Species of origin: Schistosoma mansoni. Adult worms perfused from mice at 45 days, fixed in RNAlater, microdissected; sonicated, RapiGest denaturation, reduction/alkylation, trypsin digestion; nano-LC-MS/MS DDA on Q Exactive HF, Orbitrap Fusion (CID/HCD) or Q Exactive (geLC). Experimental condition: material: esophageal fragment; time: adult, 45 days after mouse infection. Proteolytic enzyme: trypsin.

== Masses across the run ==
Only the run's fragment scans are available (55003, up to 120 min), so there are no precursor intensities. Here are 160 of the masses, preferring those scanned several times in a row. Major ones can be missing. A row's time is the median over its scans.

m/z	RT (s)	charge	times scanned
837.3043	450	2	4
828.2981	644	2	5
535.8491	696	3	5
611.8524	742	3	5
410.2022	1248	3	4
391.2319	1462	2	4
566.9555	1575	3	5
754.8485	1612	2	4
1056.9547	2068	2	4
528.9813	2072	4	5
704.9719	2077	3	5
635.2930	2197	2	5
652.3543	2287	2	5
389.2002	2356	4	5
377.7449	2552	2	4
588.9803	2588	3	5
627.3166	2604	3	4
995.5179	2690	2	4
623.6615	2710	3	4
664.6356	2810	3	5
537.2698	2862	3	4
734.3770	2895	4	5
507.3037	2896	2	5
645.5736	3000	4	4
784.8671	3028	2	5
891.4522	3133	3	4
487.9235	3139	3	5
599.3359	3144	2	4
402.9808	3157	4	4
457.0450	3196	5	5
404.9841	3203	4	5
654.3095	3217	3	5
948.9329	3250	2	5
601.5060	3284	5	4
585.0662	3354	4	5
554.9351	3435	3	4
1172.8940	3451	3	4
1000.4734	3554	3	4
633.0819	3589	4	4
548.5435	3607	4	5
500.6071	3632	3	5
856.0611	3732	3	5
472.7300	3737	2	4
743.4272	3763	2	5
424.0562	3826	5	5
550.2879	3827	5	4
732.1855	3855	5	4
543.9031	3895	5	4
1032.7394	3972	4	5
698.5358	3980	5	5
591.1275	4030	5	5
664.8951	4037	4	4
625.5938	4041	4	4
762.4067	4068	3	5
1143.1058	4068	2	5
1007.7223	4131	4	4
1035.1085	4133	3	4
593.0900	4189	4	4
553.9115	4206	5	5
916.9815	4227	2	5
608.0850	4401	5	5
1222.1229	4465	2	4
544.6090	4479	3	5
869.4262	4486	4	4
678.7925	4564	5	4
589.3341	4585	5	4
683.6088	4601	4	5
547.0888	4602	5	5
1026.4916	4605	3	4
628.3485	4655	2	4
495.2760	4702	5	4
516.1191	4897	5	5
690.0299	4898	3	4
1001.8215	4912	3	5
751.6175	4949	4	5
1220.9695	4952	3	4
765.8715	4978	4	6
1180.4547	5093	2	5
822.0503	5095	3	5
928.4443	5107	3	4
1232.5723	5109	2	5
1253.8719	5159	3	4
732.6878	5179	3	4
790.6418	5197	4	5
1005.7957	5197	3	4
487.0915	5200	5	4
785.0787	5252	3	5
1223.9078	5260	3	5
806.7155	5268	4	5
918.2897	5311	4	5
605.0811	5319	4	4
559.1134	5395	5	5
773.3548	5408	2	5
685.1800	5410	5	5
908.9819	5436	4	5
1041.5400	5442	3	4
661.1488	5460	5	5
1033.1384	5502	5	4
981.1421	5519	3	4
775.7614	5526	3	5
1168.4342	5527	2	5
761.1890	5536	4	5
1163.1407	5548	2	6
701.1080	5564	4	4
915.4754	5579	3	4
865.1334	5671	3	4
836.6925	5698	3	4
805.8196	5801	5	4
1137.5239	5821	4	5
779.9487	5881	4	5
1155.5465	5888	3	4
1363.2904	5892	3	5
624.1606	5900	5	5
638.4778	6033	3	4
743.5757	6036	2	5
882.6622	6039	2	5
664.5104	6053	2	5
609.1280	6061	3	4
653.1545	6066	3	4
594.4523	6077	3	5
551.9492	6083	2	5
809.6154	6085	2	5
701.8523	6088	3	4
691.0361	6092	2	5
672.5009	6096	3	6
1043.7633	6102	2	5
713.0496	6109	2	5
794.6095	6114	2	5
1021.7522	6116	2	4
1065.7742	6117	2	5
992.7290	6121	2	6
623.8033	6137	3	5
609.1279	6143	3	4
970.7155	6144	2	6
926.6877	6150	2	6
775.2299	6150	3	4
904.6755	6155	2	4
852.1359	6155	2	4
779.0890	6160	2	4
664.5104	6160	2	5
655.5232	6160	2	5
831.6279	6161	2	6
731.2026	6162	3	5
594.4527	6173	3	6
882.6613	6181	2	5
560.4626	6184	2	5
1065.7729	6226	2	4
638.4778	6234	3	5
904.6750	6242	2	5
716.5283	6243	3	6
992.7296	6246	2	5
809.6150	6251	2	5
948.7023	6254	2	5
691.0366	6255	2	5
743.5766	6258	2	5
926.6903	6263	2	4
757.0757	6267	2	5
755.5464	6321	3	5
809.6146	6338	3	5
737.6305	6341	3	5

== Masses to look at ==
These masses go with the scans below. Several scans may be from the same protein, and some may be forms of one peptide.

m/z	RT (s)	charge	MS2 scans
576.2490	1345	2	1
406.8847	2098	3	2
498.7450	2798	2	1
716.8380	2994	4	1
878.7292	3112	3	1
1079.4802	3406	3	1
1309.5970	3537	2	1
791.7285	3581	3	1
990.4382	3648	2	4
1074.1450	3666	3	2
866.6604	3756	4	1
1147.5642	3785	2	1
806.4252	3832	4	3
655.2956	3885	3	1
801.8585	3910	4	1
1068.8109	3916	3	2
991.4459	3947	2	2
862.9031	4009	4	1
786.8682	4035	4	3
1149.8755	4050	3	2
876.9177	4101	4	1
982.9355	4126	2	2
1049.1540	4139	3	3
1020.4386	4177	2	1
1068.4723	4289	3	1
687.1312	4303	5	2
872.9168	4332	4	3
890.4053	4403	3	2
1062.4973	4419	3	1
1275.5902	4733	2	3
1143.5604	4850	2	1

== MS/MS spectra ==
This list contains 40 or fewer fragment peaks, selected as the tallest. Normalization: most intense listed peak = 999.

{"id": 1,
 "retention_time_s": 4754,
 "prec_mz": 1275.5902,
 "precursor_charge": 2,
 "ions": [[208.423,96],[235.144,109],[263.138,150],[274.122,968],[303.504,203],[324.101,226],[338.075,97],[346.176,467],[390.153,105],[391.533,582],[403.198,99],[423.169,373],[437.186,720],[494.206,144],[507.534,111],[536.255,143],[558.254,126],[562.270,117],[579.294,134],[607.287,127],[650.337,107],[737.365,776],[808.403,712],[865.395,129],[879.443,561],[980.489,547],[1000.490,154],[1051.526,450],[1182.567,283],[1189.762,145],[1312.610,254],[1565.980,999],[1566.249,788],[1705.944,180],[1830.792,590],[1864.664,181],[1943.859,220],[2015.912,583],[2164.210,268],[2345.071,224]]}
Annotated peaks: 650.337 y6, 737.365 y7, 808.403 y8, 879.443 y9, 980.489 y10, 1051.526 y11, 1182.567 y12, 1830.792 y17, 274.122 b2, 437.186 b3, 536.255 b4, 607.287 b5, 579.294 a5, 235.144 internal-YV-CO, 263.138 internal-YV, 324.101 internal-C[Carbamidomethyl]Y, 423.169 internal-C[Carbamidomethyl]YV, 494.206 internal-C[Carbamidomethyl]YVA
Potential peptides:
* LC[Carbamidomethyl]YVALDFEQEMATAASSSSLEK - confident
From: Actin-2 (P53471)

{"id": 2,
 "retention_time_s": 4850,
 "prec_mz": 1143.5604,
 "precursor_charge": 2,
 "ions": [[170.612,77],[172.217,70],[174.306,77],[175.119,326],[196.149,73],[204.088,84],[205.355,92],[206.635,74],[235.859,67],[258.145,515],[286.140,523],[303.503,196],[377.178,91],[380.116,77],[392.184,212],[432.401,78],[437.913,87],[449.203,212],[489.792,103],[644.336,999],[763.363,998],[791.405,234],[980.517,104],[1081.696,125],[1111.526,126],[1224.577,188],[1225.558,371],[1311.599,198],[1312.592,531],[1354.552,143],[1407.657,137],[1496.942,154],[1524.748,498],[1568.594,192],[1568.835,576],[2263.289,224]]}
Annotated peaks: 175.119 y1, 377.178 y3, 644.336 y6, 791.405 y7, 1224.577 y12, 1311.599 y13, 286.140 b2, 449.203 b3, 763.363 b6, 1407.657 y14-NH3, 258.145 a2
Potential peptides:
* [Carbamidomethyl]-DLYSNIVLSGGSTMFPGISDR - unlikely
From: a variant or close relative of Actin-2 (P53471), if the peptide is right

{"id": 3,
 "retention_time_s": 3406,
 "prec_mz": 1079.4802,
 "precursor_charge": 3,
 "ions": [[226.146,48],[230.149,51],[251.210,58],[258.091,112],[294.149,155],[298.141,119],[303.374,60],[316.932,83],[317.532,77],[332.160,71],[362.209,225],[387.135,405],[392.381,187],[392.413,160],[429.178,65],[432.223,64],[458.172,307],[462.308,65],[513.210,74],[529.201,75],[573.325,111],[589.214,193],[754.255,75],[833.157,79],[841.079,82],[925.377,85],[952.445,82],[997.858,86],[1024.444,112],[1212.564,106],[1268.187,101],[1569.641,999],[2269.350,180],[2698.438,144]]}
Annotated peaks: 294.149 y2, 1212.564 y10, 258.091 b2, 387.135 b3, 458.172 b4, 589.214 b5, 230.149 y2-CH4SO, 298.141 internal-PEA, 332.160 internal-PSF, 429.178 internal-PEAM
Potential peptides:
* C[Carbamidomethyl]PEAMLQPSFLGM[Oxidation]EC[Carbamidomethyl]SGIHETTYSSIM[Oxidation]K - possible
From: a variant or close relative of Actin-2 (P53471), if the peptide is right

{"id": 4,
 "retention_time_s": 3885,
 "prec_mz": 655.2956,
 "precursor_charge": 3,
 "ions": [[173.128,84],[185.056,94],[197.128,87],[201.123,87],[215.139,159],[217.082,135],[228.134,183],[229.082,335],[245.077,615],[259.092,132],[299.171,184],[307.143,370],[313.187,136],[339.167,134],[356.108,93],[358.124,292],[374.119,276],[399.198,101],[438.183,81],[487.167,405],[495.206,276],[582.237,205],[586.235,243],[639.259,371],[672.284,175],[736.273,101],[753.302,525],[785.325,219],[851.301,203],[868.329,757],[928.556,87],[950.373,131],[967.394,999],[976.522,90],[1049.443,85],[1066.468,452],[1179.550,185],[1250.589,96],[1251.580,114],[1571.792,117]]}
Annotated peaks: 307.143 y2, 438.183 y3, 495.206 y4, 582.237 y5, 639.259 y6, 753.302 y7, 868.329 y8, 967.394 y9, 1066.468 y10, 1179.550 y11, 1250.589 y12, 229.082 b2, 358.124 b3, 487.167 b4, 586.235 b5, 785.325 b7, 736.273 y7-NH3, 851.301 y8-NH3, 950.373 y9-NH3, 1049.443 y10-NH3, 217.082 internal-DE-CO, 228.134 internal-VQ, 245.077 internal-DE, 259.092 internal-EE, 299.171 internal-VQA, 313.187 internal-QAL, 356.108 internal-DEE-H2O, 374.119 internal-DEE
Potential peptides:
* [Acetyl]-ADEEVQALVVDNGSGMC[Carbamidomethyl]K - confident
From: Actin-2 (P53471)

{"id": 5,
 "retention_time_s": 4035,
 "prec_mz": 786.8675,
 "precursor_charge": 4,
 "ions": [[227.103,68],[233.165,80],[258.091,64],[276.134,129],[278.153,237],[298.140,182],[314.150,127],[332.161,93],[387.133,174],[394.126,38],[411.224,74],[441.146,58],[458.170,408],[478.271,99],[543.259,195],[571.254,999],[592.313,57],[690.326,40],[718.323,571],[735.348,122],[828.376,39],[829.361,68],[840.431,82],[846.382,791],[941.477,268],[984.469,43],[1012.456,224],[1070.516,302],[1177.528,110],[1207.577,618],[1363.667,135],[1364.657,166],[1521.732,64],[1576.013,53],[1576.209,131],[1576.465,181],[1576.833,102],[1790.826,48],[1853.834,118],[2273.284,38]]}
Annotated peaks: 278.153 y2, 478.271 y4, 592.313 y5, 840.431 y7, 941.477 y8, 1070.516 y9, 1207.577 y10, 1363.667 y12, 1521.732 y14, 984.469 y18^2+, 258.091 b2, 387.133 b3, 458.170 b4, 571.254 b5, 718.323 b6, 846.382 b7, 1177.528 b10, 1790.826 y17-CH4SO, 828.376 b7-H2O, 829.361 b7-NH3, 1012.456 b9-H2O, 543.259 a5, 690.326 a6, 227.103 internal-PE, 276.134 internal-FQ, 298.140 internal-PEA, 314.150 internal-PSF-H2O, 332.161 internal-PSF, 411.224 internal-PEAL
Potential peptides:
* C[Carbamidomethyl]PEALFQPSFLGM[Oxidation]ESAGVHETTFNSIMK - confident
From: Actin-2 (P53471)

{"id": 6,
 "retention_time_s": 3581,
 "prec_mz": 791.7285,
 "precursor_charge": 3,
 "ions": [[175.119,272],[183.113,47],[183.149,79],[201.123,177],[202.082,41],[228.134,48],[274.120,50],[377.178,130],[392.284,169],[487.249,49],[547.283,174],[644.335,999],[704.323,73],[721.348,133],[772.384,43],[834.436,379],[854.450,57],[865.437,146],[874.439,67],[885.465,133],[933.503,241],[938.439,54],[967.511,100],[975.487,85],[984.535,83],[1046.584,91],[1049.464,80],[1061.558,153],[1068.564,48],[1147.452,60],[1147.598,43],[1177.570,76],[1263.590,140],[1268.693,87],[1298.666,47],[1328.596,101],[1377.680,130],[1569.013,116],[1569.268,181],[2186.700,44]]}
Annotated peaks: 175.119 y1, 377.178 y3, 547.283 y5, 644.335 y6, 938.439 y8, 721.348 b6, 834.436 b7, 933.503 b8, 1046.584 b9, 874.439 y8-CH4SO, 975.487 y9-CH4SO, 1263.590 y13-CH4SO, 704.323 b6-NH3, 183.113 internal-LS-H2O, 201.123 internal-LS, 202.082 internal-SN, 228.134 internal-NI
Potential peptides:
* KDLYSNIVLSGGSTM[Oxidation]FPGISDR - probable
From: a variant or close relative of Actin-2 (P53471)

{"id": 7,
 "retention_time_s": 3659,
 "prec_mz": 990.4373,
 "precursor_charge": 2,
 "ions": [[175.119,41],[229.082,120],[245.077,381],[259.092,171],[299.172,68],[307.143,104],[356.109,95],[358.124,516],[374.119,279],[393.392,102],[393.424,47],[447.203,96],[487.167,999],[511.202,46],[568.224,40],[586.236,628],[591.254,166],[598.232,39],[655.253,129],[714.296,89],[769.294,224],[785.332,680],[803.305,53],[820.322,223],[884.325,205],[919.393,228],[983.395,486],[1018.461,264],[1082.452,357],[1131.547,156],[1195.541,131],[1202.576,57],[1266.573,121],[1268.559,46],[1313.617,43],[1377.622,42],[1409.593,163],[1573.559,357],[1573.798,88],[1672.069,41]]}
Against scan 4, this peptide measures about 16.00 Da heavier. Shared peaks include scan 4's b2, b3, b4, b5, b7 and y2. Shifted by that mass: that scan's y4 to 511.202, y5 to 598.232, y6 to 655.253, y7 to 769.294, y8 to 884.325.
Annotated peaks: 307.143 y2, 511.202 y4, 598.232 y5, 655.253 y6, 769.294 y7, 884.325 y8, 983.395 y9, 1082.452 y10, 1195.541 y11, 1266.573 y12, 229.082 b2, 358.124 b3, 487.167 b4, 586.236 b5, 714.296 b6, 785.332 b7, 447.203 y4-CH4SO, 591.254 y6-CH4SO, 820.322 y8-CH4SO, 919.393 y9-CH4SO, 1018.461 y10-CH4SO, 1131.547 y11-CH4SO, 1202.576 y12-CH4SO, 1377.622 y13-NH3, 568.224 b5-H2O, 245.077 internal-DE, 259.092 internal-EE, 299.172 internal-VQA, 356.109 internal-DEE-H2O, 374.119 internal-DEE
Potential peptides:
* [Acetyl]-ADEEVQALVVDNGSGM[Oxidation]C[Carbamidomethyl]K - confident
From: Actin-2 (P53471)

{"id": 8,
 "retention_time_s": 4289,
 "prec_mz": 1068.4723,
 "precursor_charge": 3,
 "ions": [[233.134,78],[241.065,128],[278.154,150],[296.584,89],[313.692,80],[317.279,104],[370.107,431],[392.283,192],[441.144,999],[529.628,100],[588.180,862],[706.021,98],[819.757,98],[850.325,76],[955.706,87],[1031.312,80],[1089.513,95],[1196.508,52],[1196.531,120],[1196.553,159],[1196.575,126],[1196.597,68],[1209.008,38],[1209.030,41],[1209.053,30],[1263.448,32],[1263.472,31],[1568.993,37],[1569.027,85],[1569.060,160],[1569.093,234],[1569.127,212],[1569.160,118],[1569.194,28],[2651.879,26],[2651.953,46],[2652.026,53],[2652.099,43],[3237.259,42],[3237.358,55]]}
Annotated peaks: 278.154 y2, 1196.553 y10, 241.065 b2, 370.107 b3, 441.144 b4, 588.180 b5
Potential peptides:
* C[Pyro-carbamidomethyl]PEAM[Oxidation]LQPSFLGMEC[Carbamidomethyl]SGIHETTYSSIMK - unlikely
From: a variant or close relative of Actin-2 (P53471), if the peptide is right

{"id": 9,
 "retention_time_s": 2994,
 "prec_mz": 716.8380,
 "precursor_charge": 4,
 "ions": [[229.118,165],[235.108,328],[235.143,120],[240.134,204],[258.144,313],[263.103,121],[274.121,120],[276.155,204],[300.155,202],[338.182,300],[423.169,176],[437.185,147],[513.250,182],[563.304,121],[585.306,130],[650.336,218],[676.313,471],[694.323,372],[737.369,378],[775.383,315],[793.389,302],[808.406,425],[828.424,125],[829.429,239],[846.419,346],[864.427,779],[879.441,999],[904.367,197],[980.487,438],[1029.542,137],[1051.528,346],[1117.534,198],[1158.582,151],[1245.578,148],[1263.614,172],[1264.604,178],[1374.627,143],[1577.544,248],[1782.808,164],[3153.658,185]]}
Annotated peaks: no ion series assigned
Potential peptides: unidentified

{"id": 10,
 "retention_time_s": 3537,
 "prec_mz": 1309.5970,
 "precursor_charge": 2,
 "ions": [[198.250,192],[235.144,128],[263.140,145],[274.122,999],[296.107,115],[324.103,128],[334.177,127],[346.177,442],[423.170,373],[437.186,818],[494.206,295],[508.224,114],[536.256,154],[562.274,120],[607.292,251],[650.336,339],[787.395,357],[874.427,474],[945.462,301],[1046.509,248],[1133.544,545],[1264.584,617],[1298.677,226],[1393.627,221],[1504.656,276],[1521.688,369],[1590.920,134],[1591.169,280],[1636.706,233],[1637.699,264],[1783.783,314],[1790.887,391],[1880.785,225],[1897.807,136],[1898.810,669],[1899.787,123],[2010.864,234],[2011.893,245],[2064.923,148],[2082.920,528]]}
Annotated peaks: 650.336 y6, 787.395 y7, 874.427 y8, 945.462 y9, 1046.509 y10, 1133.544 y11, 1264.584 y12, 1393.627 y13, 1521.688 y14, 1636.706 y15, 1783.783 y16, 1898.810 y17, 2011.893 y18, 2082.920 y19, 274.122 b2, 437.186 b3, 536.256 b4, 607.292 b5, 1504.656 y14-NH3, 1880.785 y17-H2O, 2064.923 y19-H2O, 235.144 internal-YV-CO, 263.140 internal-YV, 296.107 internal-C[Carbamidomethyl]Y-CO, 324.103 internal-C[Carbamidomethyl]Y, 334.177 internal-YVA, 423.170 internal-C[Carbamidomethyl]YV, 494.206 internal-C[Carbamidomethyl]YVA, 1637.699 y15 iso1
Potential peptides:
* LC[Carbamidomethyl]YVALDFDQEMSTASHSSSLEK - confident
From: a variant or close relative of Actin-2 (P53471)

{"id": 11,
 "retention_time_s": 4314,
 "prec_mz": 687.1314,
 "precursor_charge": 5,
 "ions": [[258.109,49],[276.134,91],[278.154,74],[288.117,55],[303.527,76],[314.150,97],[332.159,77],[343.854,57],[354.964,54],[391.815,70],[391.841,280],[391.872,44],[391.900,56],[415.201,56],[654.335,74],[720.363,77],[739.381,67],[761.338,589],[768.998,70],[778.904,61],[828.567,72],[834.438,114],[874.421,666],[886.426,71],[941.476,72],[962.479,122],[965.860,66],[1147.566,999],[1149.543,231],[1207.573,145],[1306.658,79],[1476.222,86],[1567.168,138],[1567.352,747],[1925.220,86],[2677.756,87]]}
Against scan 5, the neutral mass is about 287.18 Da heavier. Shared peaks include that scan's y2, y8 and y10.
Annotated peaks: 278.154 y2, 739.381 y6, 941.476 y8, 1207.573 y10, 1306.658 y11, 761.338 b6, 874.421 b7, 1149.543 b9, 1476.222 y27-NH3^2+, 288.117 internal-ESA, 314.150 internal-PSF-H2O, 332.159 internal-PSF
Potential peptides:
* FRC[Carbamidomethyl]PEALFQPSFLGMESAGVHETTFNSIMK - probable
From: Actin-2 (P53471)

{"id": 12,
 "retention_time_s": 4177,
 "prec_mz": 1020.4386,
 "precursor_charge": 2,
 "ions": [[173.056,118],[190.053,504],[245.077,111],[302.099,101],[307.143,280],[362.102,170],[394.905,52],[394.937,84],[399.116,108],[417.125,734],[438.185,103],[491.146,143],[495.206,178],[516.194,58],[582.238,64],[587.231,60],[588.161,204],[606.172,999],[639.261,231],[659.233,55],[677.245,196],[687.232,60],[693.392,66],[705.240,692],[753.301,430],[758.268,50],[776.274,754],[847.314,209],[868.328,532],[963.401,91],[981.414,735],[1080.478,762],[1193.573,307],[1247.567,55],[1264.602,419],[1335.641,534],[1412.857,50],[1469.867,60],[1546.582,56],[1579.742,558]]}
Annotated peaks: 307.143 y2, 438.185 y3, 495.206 y4, 582.238 y5, 639.261 y6, 753.301 y7, 868.328 y8, 981.414 y9, 1080.478 y10, 1193.573 y11, 1264.602 y12, 1335.641 y13, 190.053 b1, 362.102 b3, 491.146 b4, 606.172 b5, 705.240 b6, 776.274 b7, 847.314 b8, 963.401 y9-H2O, 1247.567 y12-NH3, 588.161 b5-H2O, 687.232 b6-H2O, 758.268 b7-H2O, 677.245 a6, 173.056 internal-GD, 245.077 internal-DE, 302.099 internal-GDE, 417.125 internal-GDED
Potential peptides:
* [Acetyl]-M[Oxidation]GDEDVAALVIDNGSGMC[Carbamidomethyl]K - confident
From: a variant or close relative of Actin-2 (P53471)

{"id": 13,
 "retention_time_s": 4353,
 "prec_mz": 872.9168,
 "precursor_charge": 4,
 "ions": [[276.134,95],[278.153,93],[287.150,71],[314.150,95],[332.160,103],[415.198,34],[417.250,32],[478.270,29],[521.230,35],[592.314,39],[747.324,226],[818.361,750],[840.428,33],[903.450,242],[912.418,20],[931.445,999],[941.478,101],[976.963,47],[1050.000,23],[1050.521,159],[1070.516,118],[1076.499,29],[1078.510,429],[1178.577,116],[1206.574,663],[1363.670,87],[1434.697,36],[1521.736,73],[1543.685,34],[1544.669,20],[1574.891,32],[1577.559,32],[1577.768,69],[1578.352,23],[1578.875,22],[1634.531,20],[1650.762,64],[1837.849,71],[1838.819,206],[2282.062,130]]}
Against scan 11, this peptide measures about 57.02 Da heavier. Shared peaks include that scan's y2 and y8. Shifted by that mass: that scan's b6 to 818.361, b7 to 931.445, b9 to 1206.574, y11 to 1363.670 (y12 here).
Annotated peaks: 278.153 y2, 478.270 y4, 592.314 y5, 840.428 y7, 941.478 y8, 1070.516 y9, 1363.670 y12, 1434.697 y13, 1521.736 y14, 1650.762 y15, 1838.819 y17, 1050.000 y19^2+, 521.230 b3, 747.324 b5, 818.361 b6, 931.445 b7, 1078.510 b8, 1206.574 b9, 2282.062 b20, 903.450 a7, 1050.521 a8, 1178.577 a9, 276.134 internal-FQ, 314.150 internal-PSF-H2O, 332.160 internal-PSF
Potential peptides:
* [Carbamidomethyl]-FRC[Carbamidomethyl]PEALFQPSFLGMESAGVHETTFNSIMK - likely
From: Actin-2 (P53471), if the peptide is right

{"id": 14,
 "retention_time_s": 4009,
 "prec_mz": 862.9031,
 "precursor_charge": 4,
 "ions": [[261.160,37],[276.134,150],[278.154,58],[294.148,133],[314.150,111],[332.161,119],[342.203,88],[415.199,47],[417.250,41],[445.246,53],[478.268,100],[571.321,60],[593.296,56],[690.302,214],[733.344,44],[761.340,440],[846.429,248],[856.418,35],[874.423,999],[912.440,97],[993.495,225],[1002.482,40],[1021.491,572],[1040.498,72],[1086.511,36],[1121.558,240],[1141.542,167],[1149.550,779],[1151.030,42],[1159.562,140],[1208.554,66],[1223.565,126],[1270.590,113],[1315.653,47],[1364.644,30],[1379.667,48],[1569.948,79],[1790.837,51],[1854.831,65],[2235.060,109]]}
Relative to scan 11, this peptide measures about 16.96 Da heavier. The peaks in common include that scan's b6, b7, b9 and y2.
Annotated peaks: 278.154 y2, 478.268 y4, 593.296 y5, 1208.554 y10, 1364.644 y12, 690.302 b5, 761.340 b6, 874.423 b7, 1021.491 b8, 1149.550 b9, 856.418 b7-H2O, 733.344 a6, 846.429 a7, 993.495 a8, 1121.558 a9, 261.160 internal-LF, 276.134 internal-FQ, 314.150 internal-PSF-H2O, 332.161 internal-PSF, 445.246 internal-PSFL
Potential peptides:
* FRC[Carbamidomethyl]PEALFQPSFLGM[Oxidation]ESAGVHETTFN[Deamidated]SIMK - likely
* FRC[Carbamidomethyl]PEALFQP[Oxidation]SFLGMESAGVHETTFN[Deamidated]SIMK - unlikely
The peaks do not settle the modification site.
From: Actin-2 (P53471)

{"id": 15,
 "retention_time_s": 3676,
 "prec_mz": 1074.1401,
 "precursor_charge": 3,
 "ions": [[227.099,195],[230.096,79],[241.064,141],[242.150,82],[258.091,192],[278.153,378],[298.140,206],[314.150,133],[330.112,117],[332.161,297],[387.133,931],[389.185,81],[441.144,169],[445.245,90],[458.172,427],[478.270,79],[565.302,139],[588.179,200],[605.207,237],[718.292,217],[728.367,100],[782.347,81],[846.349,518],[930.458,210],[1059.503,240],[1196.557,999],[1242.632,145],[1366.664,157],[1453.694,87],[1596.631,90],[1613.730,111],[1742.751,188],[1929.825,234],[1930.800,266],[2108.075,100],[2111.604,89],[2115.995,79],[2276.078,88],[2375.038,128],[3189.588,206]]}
Annotated peaks: 278.153 y2, 478.270 y4, 565.302 y5, 728.367 y6, 930.458 y8, 1059.503 y9, 1196.557 y10, 1366.664 y12, 1453.694 y13, 1613.730 y14, 258.091 b2, 387.133 b3, 458.172 b4, 605.207 b5, 718.292 b6, 846.349 b7, 782.347 b7-CH4SO, 230.096 a2, 242.150 internal-LQ, 298.140 internal-PEA, 332.161 internal-AM[Oxidation]L, 389.185 internal-M[Oxidation]LQ, 445.245 internal-PSFL
Potential peptides:
* C[Carbamidomethyl]PEAM[Oxidation]LQPSFLGMEC[Carbamidomethyl]SGIHETTYSSIMK - confident
From: a variant or close relative of Actin-2 (P53471)

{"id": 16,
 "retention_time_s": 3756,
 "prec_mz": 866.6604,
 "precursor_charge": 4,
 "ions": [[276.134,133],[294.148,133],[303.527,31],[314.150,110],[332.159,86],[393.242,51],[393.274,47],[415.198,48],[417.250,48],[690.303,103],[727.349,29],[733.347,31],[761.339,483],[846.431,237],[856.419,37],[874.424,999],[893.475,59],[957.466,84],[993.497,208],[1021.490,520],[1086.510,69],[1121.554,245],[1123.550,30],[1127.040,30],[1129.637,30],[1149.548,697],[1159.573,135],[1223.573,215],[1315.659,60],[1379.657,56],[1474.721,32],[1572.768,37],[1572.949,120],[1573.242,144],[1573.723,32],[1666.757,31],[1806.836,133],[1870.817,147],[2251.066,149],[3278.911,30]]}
Against scan 11, the neutral mass is about 31.99 Da heavier. Recurring here: that scan's b6, b7 and b9.
Annotated peaks: 294.148 y2, 856.419 y7, 957.466 y8, 1086.510 y9, 1223.573 y10, 1379.657 y12, 1666.757 y15, 1870.817 y17, 690.303 b5, 761.339 b6, 874.424 b7, 1021.490 b8, 1149.548 b9, 276.134 y2-H2O, 893.475 y8-CH4SO, 1159.573 y10-CH4SO, 1315.659 y12-CH4SO, 1806.836 y17-CH4SO, 2251.066 y21-CH4SO, 733.347 a6, 846.431 a7, 993.497 a8, 1121.554 a9, 314.150 internal-PSF-H2O, 332.159 internal-PSF
Potential peptides:
* FRC[Carbamidomethyl]PEALFQPSFLGM[Oxidation]ESAGVHETTFNSIM[Oxidation]K - probable
From: Actin-2 (P53471)

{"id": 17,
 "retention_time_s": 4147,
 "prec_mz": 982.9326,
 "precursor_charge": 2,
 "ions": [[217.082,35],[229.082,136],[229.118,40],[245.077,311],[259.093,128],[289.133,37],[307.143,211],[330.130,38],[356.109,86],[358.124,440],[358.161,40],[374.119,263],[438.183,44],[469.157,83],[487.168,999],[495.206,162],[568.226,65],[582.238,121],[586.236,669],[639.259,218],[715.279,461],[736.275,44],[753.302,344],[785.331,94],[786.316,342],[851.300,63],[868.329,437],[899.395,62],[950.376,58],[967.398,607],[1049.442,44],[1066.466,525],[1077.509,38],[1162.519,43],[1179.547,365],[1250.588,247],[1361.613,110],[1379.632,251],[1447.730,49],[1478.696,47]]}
Relative to scan 4, this peptide measures about 0.99 Da heavier. Shared peaks include scan 4's y5, y6, y7, y8, y9, y10, y11 and y12.
Annotated peaks: 307.143 y2, 438.183 y3, 495.206 y4, 582.238 y5, 639.259 y6, 753.302 y7, 868.329 y8, 967.398 y9, 1066.466 y10, 1179.547 y11, 1250.588 y12, 289.133 y2-H2O, 736.275 y7-NH3, 851.300 y8-NH3, 950.376 y9-NH3, 1049.442 y10-NH3, 1162.519 y11-NH3, 1361.613 y13-NH3, 217.082 internal-DE-CO, 229.118 internal-EV, 245.077 internal-DE, 259.093 internal-EE, 356.109 internal-DEE-H2O, 358.161 internal-EEV, 374.119 internal-DEE
Potential peptides:
* [Carbamyl]-ADEEVQALVVDNGSGMC[Carbamidomethyl]K - probable
From: Actin-2 (P53471)

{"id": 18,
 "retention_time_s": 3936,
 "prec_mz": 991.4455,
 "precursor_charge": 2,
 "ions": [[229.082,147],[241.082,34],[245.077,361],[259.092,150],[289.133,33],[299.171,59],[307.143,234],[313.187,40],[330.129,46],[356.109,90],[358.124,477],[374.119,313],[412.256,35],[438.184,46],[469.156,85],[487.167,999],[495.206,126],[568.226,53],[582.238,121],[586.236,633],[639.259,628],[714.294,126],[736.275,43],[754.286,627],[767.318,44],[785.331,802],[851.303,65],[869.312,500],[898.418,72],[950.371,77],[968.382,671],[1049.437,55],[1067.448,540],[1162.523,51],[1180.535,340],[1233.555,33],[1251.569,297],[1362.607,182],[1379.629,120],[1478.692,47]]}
Against scan 12, this peptide measures about 57.99 Da lighter. Recurring here: that scan's y2, y3, y4, y5 and y6.
Annotated peaks: 307.143 y2, 438.184 y3, 495.206 y4, 582.238 y5, 639.259 y6, 289.133 y2-H2O, 736.275 y7-NH3, 851.303 y8-NH3
Potential peptides:
* MGDEDVAALVIDNGSGMC[Carbamidomethyl]K - probable
From: a variant or close relative of Actin-2 (P53471)

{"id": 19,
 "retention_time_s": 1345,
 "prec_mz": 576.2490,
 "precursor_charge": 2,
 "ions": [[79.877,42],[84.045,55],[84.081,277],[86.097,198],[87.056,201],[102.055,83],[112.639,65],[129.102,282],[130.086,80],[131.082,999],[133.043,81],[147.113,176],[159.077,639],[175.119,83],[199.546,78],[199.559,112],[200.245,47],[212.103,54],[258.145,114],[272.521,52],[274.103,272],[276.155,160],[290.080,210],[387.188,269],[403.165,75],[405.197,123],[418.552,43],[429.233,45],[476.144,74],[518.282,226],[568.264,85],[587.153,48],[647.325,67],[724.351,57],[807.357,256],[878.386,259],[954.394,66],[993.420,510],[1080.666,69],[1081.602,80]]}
Annotated peaks: 147.113 y1, 276.155 y2, 405.197 y3, 518.282 y4, 647.325 y5, 807.357 y6, 878.386 y7, 993.420 y8, 159.077 b2, 274.103 b3, 129.102 y1-H2O, 130.086 y1-NH3, 258.145 y2-H2O, 387.188 y3-H2O, 131.082 a2, 290.080 internal-C[Carbamidomethyl]E, 403.165 internal-C[Carbamidomethyl]EI, 476.144 internal-DAC[Carbamidomethyl]E, 84.045 Imm-E-H2O, 84.081 Imm-K-NH3, 86.097 Imm-L/I, 102.055 Imm-E, 133.043 Imm-C(cam)
Potential peptides:
* SADAC[Carbamidomethyl]EIEEK - confident
From: Gamma-soluble NSF attachment protein (A0A3Q0KFW4)

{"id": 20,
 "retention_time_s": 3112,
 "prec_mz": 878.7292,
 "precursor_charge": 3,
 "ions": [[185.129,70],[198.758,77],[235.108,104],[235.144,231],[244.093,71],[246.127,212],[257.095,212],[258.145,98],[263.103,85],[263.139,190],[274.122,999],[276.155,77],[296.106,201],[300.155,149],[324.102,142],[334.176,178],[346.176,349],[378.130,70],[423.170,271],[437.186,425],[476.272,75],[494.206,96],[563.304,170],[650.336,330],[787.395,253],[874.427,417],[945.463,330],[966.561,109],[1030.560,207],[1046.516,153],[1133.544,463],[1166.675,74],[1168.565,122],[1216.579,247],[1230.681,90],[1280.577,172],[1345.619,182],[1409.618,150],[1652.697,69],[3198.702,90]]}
Relative to scan 10, this peptide measures about 15.99 Da heavier. Recurring here: scan 10's b2, b3, y6, y7, y8, y9, y10 and y11. Shifted by that mass: that scan's y12 to 1280.577, y13 to 1409.618, y15 to 1652.697.
Annotated peaks: 276.155 y2, 476.272 y4, 563.304 y5, 650.336 y6, 787.395 y7, 874.427 y8, 945.463 y9, 1046.516 y10, 1133.544 y11, 1280.577 y12, 1409.618 y13, 1652.697 y15, 274.122 b2, 437.186 b3, 258.145 y2-H2O, 1216.579 y12-CH4SO, 1345.619 y13-CH4SO, 246.127 a2, 185.129 internal-AL, 235.108 internal-DF-CO, 235.144 internal-YV-CO, 244.093 internal-DQ, 263.103 internal-DF, 263.139 internal-YV, 296.106 internal-C[Carbamidomethyl]Y-CO, 300.155 internal-ALD, 324.102 internal-C[Carbamidomethyl]Y, 334.176 internal-YVA, 378.130 internal-DFD, 423.170 internal-C[Carbamidomethyl]YV, 494.206 internal-C[Carbamidomethyl]YVA
Potential peptides:
* LC[Carbamidomethyl]YVALDFDQEM[Oxidation]STASHSSSLEK - confident
From: a variant or close relative of Actin-2 (P53471)

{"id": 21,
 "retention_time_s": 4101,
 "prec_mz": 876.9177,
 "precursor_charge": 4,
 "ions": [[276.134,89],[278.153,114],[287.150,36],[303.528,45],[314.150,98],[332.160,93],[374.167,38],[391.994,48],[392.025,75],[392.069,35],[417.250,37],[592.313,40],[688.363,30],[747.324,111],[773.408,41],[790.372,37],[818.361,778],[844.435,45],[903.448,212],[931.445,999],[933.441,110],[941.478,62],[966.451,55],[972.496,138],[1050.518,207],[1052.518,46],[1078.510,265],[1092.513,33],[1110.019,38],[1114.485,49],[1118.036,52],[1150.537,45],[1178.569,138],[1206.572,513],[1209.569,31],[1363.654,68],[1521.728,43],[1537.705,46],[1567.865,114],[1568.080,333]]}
Annotated peaks: 278.153 y2, 592.313 y5, 941.478 y8, 1363.654 y12, 1521.728 y14, 747.324 b5, 374.167 b5^2+, 818.361 b6, 931.445 b7, 1078.510 b8, 1206.572 b9, 1537.705 b12, 1052.518 y9-H2O, 1092.513 y20-H2O^2+, 1209.569 b21-NH3^2+, 790.372 a6, 903.448 a7, 1050.518 a8, 1178.569 a9, 276.134 internal-FQ, 314.150 internal-PSF-H2O, 332.160 internal-PSF
Potential peptides:
* [Carbamidomethyl]-FRC[Carbamidomethyl]PEALFQPSFLGM[Oxidation]ESAGVHETTFNSIMK - unlikely
* [Carbamidomethyl]-FRC[Carbamidomethyl]PEALFQP[Oxidation]SFLGMESAGVHETTFNSIMK - unlikely
The peaks do not settle the modification site.
From: Actin-2 (P53471), if the peptide is right

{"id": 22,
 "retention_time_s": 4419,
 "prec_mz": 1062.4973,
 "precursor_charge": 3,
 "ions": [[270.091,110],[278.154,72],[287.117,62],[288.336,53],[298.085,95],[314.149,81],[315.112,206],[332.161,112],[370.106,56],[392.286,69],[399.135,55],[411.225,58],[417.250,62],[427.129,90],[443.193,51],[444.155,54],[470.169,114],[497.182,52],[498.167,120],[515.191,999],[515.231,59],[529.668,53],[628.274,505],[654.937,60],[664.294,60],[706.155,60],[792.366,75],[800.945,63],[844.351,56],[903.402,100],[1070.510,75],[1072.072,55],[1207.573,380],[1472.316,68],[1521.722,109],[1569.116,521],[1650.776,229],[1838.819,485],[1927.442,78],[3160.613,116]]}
Annotated peaks: 278.154 y2, 1070.510 y9, 1207.573 y10, 1521.722 y14, 1650.776 y15, 1838.819 y17, 315.112 b2, 444.155 b3, 515.191 b4, 628.274 b5, 903.402 b7, 497.182 b4-H2O, 287.117 a2, 314.149 internal-PSF-H2O, 332.161 internal-PSF, 411.225 internal-PEAL
Potential peptides:
* [Carbamidomethyl]-C[Carbamidomethyl]PEALFQPSFLGMESAGVHETTFNSIMK - unlikely
From: Actin-2 (P53471), if the peptide is right

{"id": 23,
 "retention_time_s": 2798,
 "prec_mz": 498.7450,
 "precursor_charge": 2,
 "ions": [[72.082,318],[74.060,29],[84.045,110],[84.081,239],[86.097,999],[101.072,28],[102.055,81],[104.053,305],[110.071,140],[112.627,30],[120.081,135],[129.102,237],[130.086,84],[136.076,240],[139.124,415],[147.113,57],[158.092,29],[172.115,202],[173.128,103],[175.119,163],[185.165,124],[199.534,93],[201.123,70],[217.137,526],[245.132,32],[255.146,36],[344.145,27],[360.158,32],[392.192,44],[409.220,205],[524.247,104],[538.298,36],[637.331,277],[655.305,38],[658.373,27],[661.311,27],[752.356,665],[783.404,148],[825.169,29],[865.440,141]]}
Annotated peaks: 175.119 y1, 409.220 y3, 524.247 y4, 637.331 y5, 752.356 y6, 865.440 y7, 245.132 b2, 360.158 b3, 158.092 y1-NH3, 392.192 y3-NH3, 217.137 a2, 344.145 internal-DLD, 86.097 Imm-L/I, 104.053 Imm-M, 136.076 Imm-Y
Potential peptides:
* MLDLDYAR - confident
From: Gamma-soluble NSF attachment protein (A0A3Q0KFW4)

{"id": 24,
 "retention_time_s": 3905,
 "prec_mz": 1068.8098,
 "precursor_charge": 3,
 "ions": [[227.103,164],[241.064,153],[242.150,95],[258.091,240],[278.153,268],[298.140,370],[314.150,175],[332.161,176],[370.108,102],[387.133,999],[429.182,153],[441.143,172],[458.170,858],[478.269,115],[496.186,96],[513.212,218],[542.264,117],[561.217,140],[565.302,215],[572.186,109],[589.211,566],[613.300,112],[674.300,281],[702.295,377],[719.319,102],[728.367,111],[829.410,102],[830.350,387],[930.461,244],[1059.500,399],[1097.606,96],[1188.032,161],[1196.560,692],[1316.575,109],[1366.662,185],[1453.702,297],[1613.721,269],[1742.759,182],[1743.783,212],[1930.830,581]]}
Compared with scan 15, the neutral mass is about 15.99 Da lighter. Shared peaks include scan 15's y5, y6, y8, y9, y10, y12, y13 and y14. Moved by the same mass: scan 15's b5 to 589.211, b6 to 702.295, b7 to 830.350.
Annotated peaks: 278.153 y2, 478.269 y4, 565.302 y5, 728.367 y6, 829.410 y7, 930.461 y8, 1059.500 y9, 1196.560 y10, 1366.662 y12, 1453.702 y13, 1613.721 y14, 1742.759 y15, 1930.830 y17, 1188.032 y21^2+, 258.091 b2, 387.133 b3, 458.170 b4, 589.211 b5, 702.295 b6, 830.350 b7, 561.217 a5, 674.300 a6, 227.103 internal-PE, 242.150 internal-LQ, 298.140 internal-PEA, 314.150 internal-PSF-H2O, 332.161 internal-PSF, 429.182 internal-PEAM, 542.264 internal-PEAML
Potential peptides:
* C[Carbamidomethyl]PEAMLQPSFLGMEC[Carbamidomethyl]SGIHETTYSSIMK - confident
From: a variant or close relative of Actin-2 (P53471)

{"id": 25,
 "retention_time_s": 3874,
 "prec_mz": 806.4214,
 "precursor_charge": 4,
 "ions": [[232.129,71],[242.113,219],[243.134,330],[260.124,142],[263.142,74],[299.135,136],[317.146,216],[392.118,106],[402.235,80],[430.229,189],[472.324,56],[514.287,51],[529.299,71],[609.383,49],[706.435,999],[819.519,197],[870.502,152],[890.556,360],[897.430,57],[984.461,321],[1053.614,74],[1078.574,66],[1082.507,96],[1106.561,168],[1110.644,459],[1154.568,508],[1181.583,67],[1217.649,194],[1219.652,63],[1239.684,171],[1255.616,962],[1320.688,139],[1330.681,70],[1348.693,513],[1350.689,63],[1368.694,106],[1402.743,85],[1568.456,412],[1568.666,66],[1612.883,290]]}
Annotated peaks: 472.324 y4, 609.383 y5, 706.435 y6, 819.519 y7, 890.556 y8, 1053.614 y9, 1110.644 y10, 1239.684 y11, 1402.743 y12, 1612.883 y14, 260.124 b2, 317.146 b3, 430.229 b4, 529.299 b5, 242.113 b2-H2O, 299.135 b3-H2O, 1154.568 b12-H2O, 1255.616 b13-H2O, 232.129 a2, 402.235 a4
Potential peptides:
* [Carbamidomethyl]-TTGIVLDSGDGVTHTVPIYEGYALPHAILR - possible
From: Actin-2 (P53471), if the peptide is right

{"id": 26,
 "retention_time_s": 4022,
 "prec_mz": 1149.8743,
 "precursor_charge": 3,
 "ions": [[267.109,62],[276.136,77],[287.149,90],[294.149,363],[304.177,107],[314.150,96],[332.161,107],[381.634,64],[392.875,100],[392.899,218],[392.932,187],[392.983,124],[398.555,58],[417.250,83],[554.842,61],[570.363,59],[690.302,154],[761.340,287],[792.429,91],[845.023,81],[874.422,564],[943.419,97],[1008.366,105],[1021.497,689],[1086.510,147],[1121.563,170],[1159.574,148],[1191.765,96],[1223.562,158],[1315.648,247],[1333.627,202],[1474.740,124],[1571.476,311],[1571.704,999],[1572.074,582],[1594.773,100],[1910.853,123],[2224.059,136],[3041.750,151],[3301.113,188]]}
Compared with scan 16, this peptide measures about 16.01 Da lighter. Shared peaks include that scan's b5, b6, b7, b8, y2, y9 and y10.
Annotated peaks: 294.149 y2, 1086.510 y9, 1223.562 y10, 304.177 b2, 690.302 b5, 761.340 b6, 874.422 b7, 1021.497 b8, 1333.627 b11, 276.136 y2-H2O, 1159.574 y10-CH4SO, 287.149 b2-NH3, 314.150 internal-PSF-H2O, 332.161 internal-PSF
Potential peptides:
* FRC[Carbamidomethyl]PEALFQPSFLGMESAGVHETTFNSIM[Oxidation]K - probable
From: Actin-2 (P53471)

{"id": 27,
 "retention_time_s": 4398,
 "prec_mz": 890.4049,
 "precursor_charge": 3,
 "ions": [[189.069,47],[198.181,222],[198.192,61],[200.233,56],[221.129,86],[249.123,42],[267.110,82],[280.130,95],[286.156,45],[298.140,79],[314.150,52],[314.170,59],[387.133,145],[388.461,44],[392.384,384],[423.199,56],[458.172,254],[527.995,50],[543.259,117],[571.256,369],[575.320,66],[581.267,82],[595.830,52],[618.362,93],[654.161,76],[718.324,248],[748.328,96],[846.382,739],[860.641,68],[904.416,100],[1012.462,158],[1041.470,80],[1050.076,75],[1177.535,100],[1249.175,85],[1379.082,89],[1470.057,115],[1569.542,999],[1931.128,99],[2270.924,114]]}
Against scan 5, the neutral mass is about 475.25 Da lighter. Shared peaks include that scan's b3, b4, b5, b6, b7 and b10.
Annotated peaks: 280.130 y2, 748.328 y6, 904.416 y8, 387.133 b3, 458.172 b4, 571.256 b5, 718.324 b6, 846.382 b7, 1177.535 b10, 1041.470 y19-NH3^2+, 1012.462 b9-H2O, 543.259 a5, 189.069 internal-GM, 221.129 internal-TF-CO, 249.123 internal-TF, 267.110 internal-HE, 298.140 internal-PEA, 314.170 internal-EAL, 423.199 internal-GVHE
Potential peptides:
* C[Carbamidomethyl]PEALFQPSFLGMESAGVHETTFN - probable
From: Actin-2 (P53471)

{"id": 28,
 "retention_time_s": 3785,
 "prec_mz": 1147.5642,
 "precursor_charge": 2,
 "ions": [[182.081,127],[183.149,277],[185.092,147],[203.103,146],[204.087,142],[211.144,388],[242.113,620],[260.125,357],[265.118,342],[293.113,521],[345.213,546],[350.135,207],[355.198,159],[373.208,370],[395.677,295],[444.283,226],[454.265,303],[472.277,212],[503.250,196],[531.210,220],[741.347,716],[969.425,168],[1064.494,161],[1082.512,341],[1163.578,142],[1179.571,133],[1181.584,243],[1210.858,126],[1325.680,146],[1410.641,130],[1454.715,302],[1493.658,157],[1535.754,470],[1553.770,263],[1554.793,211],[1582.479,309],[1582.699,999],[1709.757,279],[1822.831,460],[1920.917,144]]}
Annotated peaks: 182.081 y1, 531.210 y4, 741.347 y6, 1179.571 y10, 1709.757 y16, 1822.831 y17, 203.103 b2, 260.125 b3, 373.208 b4, 472.277 b5, 1454.715 b15, 1553.770 b16, 350.135 y3-H2O, 185.092 b2-H2O, 242.113 b3-H2O, 355.198 b4-H2O, 454.265 b5-H2O, 1535.754 b16-H2O, 345.213 a4, 444.283 a5, 183.149 internal-PI-CO, 211.144 internal-PI, 265.118 internal-YE-CO, 293.113 internal-YE, 503.250 internal-PIYE
Potential peptides:
* TTGIVLDSGDGVTHTVPIYEGY - probable
From: Actin-2 (P53471)

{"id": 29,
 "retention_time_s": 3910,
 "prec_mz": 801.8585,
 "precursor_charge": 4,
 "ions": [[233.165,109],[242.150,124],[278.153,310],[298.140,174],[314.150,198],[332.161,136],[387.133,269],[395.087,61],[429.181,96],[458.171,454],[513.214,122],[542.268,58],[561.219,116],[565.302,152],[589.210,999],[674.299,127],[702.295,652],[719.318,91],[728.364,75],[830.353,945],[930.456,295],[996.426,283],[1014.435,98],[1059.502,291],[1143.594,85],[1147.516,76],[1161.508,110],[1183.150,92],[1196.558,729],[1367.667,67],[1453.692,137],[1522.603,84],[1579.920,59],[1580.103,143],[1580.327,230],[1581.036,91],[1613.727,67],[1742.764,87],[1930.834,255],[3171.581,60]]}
The same neutral mass as scan 24, at another charge and at about the same time. Recurring here: scan 24's y6, y8, y9, y10, y13, y14, y15 and y17.
Annotated peaks: 278.153 y2, 565.302 y5, 728.364 y6, 930.456 y8, 1059.502 y9, 1196.558 y10, 1453.692 y13, 1613.727 y14, 1742.764 y15, 1930.834 y17, 387.133 b3, 458.171 b4, 589.210 b5, 702.295 b6, 830.353 b7, 1014.435 b9, 1161.508 b10, 996.426 b9-H2O, 561.219 a5, 674.299 a6, 242.150 internal-LQ, 298.140 internal-PEA, 314.150 internal-PSF-H2O, 332.161 internal-PSF, 429.181 internal-PEAM, 542.268 internal-PEAML
Potential peptides:
* C[Carbamidomethyl]PEAMLQPSFLGMEC[Carbamidomethyl]SGIHETTYSSIMK - confident
From: a variant or close relative of Actin-2 (P53471)

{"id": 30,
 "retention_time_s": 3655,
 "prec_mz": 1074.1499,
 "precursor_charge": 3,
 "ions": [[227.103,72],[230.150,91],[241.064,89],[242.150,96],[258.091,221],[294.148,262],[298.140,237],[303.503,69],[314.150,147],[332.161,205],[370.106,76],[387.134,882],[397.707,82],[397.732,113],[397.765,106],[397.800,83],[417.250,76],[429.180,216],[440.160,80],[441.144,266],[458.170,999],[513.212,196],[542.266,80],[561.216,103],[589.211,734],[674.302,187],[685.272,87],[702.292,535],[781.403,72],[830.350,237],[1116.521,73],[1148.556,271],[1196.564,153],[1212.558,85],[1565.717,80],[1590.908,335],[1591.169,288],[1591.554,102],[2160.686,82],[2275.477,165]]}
Same precursor as scan 15 and at about the same time. A modification may sit on another residue here, which would move the fragments between the two sites. The peaks in common include scan 15's b2, b3 and b4.
Annotated peaks: 294.148 y2, 1212.558 y10, 258.091 b2, 387.134 b3, 458.170 b4, 589.211 b5, 702.292 b6, 830.350 b7, 230.150 y2-CH4SO, 1148.556 y10-CH4SO, 1565.717 y14-CH4SO, 440.160 b4-H2O, 561.216 a5, 674.302 a6, 227.103 internal-PE, 242.150 internal-LQ, 298.140 internal-PEA, 314.150 internal-PSF-H2O, 332.161 internal-PSF, 429.180 internal-PEAM, 542.266 internal-PEAML
Potential peptides:
* C[Carbamidomethyl]PEAMLQPSFLGMEC[Carbamidomethyl]SGIHETTYSSIM[Oxidation]K - probable
* C[Carbamidomethyl]PEAMLQPSFLGM[Oxidation]EC[Carbamidomethyl]SGIHETTYSSIMK - unlikely
The peaks do not settle the modification site.
From: a variant or close relative of Actin-2 (P53471)

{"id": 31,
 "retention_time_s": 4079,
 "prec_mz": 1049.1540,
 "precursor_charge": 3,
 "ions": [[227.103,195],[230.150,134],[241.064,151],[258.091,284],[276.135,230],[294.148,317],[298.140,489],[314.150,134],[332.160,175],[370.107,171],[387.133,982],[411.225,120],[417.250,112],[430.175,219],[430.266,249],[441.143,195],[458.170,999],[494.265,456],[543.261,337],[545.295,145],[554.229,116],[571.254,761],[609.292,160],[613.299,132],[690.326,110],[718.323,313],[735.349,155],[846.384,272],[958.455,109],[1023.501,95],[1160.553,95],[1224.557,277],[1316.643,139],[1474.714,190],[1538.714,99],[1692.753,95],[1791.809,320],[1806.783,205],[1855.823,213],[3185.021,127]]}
Against scan 5, the neutral mass is about 1.00 Da heavier. Recurring here: scan 5's b2, b3, b4, b5, b6 and b7.
Annotated peaks: 294.148 y2, 494.265 y4, 609.292 y5, 958.455 y8, 1224.557 y10, 1538.714 y14, 1855.823 y17, 258.091 b2, 387.133 b3, 458.170 b4, 571.254 b5, 718.323 b6, 846.384 b7, 230.150 y2-CH4SO, 430.266 y4-CH4SO, 545.295 y5-CH4SO, 1023.501 y9-CH4SO, 1160.553 y10-CH4SO, 1316.643 y12-CH4SO, 1474.714 y14-CH4SO, 430.175 a4, 543.261 a5, 690.326 a6, 227.103 internal-PE, 276.135 internal-FQ, 298.140 internal-PEA, 314.150 internal-PSF-H2O, 332.160 internal-PSF, 411.225 internal-PEAL
Potential peptides:
* C[Carbamidomethyl]PEALFQPSFLGMESAGVHETTFN[Deamidated]SIM[Oxidation]K - probable
From: Actin-2 (P53471)

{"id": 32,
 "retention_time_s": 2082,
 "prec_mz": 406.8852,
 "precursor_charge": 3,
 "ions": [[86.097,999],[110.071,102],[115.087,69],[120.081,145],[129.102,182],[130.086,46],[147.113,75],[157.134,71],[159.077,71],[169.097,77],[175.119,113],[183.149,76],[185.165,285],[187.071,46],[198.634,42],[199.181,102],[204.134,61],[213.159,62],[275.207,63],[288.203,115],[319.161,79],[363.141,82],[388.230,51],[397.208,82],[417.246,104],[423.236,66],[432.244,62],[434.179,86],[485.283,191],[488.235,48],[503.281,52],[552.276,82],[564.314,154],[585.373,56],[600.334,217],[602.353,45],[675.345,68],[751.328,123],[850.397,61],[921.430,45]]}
Annotated peaks: 147.113 y1, 275.207 y2, 751.328 y6, 850.397 y7, 921.430 y8, 129.102 y1-H2O, 130.086 y1-NH3, 199.181 a2, 86.097 Imm-L/I
Potential peptides:
* LLAAVDDMDKK - confident
From: Gamma-soluble NSF attachment protein (A0A3Q0KFW4)

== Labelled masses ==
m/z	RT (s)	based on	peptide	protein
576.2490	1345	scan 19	SADAC[Carbamidomethyl]EIEEK	Gamma-soluble NSF attachment protein (A0A3Q0KFW4)
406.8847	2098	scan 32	LLAAVDDMDKK	Gamma-soluble NSF attachment protein (A0A3Q0KFW4)
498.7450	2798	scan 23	MLDLDYAR	Gamma-soluble NSF attachment protein (A0A3Q0KFW4)
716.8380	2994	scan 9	unlabelled	-
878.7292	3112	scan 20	LC[Carbamidomethyl]YVALDFDQEM[Oxidation]STASHSSSLEK	a variant or close relative of Actin-2 (P53471)
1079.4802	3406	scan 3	C[Carbamidomethyl]PEAMLQPSFLGM[Oxidation]EC[Carbamidomethyl]SGIHETTYSSIM[Oxidation]K (uncertain)	a variant or close relative of Actin-2 (P53471), if the peptide is right
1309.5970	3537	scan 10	LC[Carbamidomethyl]YVALDFDQEMSTASHSSSLEK	a variant or close relative of Actin-2 (P53471)
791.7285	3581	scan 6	KDLYSNIVLSGGSTM[Oxidation]FPGISDR	a variant or close relative of Actin-2 (P53471)
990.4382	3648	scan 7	[Acetyl]-ADEEVQALVVDNGSGM[Oxidation]C[Carbamidomethyl]K	Actin-2 (P53471)
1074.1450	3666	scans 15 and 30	C[Carbamidomethyl]PEAM[Oxidation]LQPSFLGMEC[Carbamidomethyl]SGIHETTYSSIMK	a variant or close relative of Actin-2 (P53471)
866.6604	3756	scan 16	FRC[Carbamidomethyl]PEALFQPSFLGM[Oxidation]ESAGVHETTFNSIM[Oxidation]K	Actin-2 (P53471)
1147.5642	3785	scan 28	TTGIVLDSGDGVTHTVPIYEGY	Actin-2 (P53471)
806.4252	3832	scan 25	[Carbamidomethyl]-TTGIVLDSGDGVTHTVPIYEGYALPHAILR (only a guess)	Actin-2 (P53471), if the peptide is right
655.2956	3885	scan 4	[Acetyl]-ADEEVQALVVDNGSGMC[Carbamidomethyl]K	Actin-2 (P53471)
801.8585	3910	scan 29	C[Carbamidomethyl]PEAMLQPSFLGMEC[Carbamidomethyl]SGIHETTYSSIMK	a variant or close relative of Actin-2 (P53471)
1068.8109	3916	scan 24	C[Carbamidomethyl]PEAMLQPSFLGMEC[Carbamidomethyl]SGIHETTYSSIMK	a variant or close relative of Actin-2 (P53471)
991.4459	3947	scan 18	MGDEDVAALVIDNGSGMC[Carbamidomethyl]K	a variant or close relative of Actin-2 (P53471)
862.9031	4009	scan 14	FRC[Carbamidomethyl]PEALFQPSFLGM[Oxidation]ESAGVHETTFN[Deamidated]SIMK (site uncertain)	Actin-2 (P53471)
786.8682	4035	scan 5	C[Carbamidomethyl]PEALFQPSFLGM[Oxidation]ESAGVHETTFNSIMK	Actin-2 (P53471)
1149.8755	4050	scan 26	FRC[Carbamidomethyl]PEALFQPSFLGMESAGVHETTFNSIM[Oxidation]K	Actin-2 (P53471)
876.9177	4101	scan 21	[Carbamidomethyl]-FRC[Carbamidomethyl]PEALFQPSFLGM[Oxidation]ESAGVHETTFNSIMK (only a guess)	Actin-2 (P53471), if the peptide is right
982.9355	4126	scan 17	[Carbamyl]-ADEEVQALVVDNGSGMC[Carbamidomethyl]K	Actin-2 (P53471)
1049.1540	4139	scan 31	C[Carbamidomethyl]PEALFQPSFLGMESAGVHETTFN[Deamidated]SIM[Oxidation]K	Actin-2 (P53471)
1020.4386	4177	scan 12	[Acetyl]-M[Oxidation]GDEDVAALVIDNGSGMC[Carbamidomethyl]K	a variant or close relative of Actin-2 (P53471)
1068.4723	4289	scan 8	C[Pyro-carbamidomethyl]PEAM[Oxidation]LQPSFLGMEC[Carbamidomethyl]SGIHETTYSSIMK (only a guess)	a variant or close relative of Actin-2 (P53471), if the peptide is right
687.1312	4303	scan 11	FRC[Carbamidomethyl]PEALFQPSFLGMESAGVHETTFNSIMK	Actin-2 (P53471)
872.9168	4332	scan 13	[Carbamidomethyl]-FRC[Carbamidomethyl]PEALFQPSFLGMESAGVHETTFNSIMK (uncertain)	Actin-2 (P53471), if the peptide is right
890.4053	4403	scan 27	C[Carbamidomethyl]PEALFQPSFLGMESAGVHETTFN	Actin-2 (P53471)
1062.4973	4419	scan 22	[Carbamidomethyl]-C[Carbamidomethyl]PEALFQPSFLGMESAGVHETTFNSIMK (only a guess)	Actin-2 (P53471), if the peptide is right
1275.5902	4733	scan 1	LC[Carbamidomethyl]YVALDFEQEMATAASSSSLEK	Actin-2 (P53471)
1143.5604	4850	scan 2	[Carbamidomethyl]-DLYSNIVLSGGSTMFPGISDR (only a guess)	a variant or close relative of Actin-2 (P53471), if the peptide is right

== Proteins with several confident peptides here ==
- Scans 1, 4, 5, 6, 7, 10, 11, 12, 14, 15, 16, 17, 18, 20, 24, 26, 27, 28, 29, 30 and 31: 10 peptides of Actin-2 (P53471) or of its close relatives. Scans 2, 3, 8, 13, 21, 22 and 25 may belong here too.
- Scans 19, 23 and 32: 3 peptides of Gamma-soluble NSF attachment protein (A0A3Q0KFW4). These scans cover residues 139-148, 253-263 and 276-283 of its 355 residues.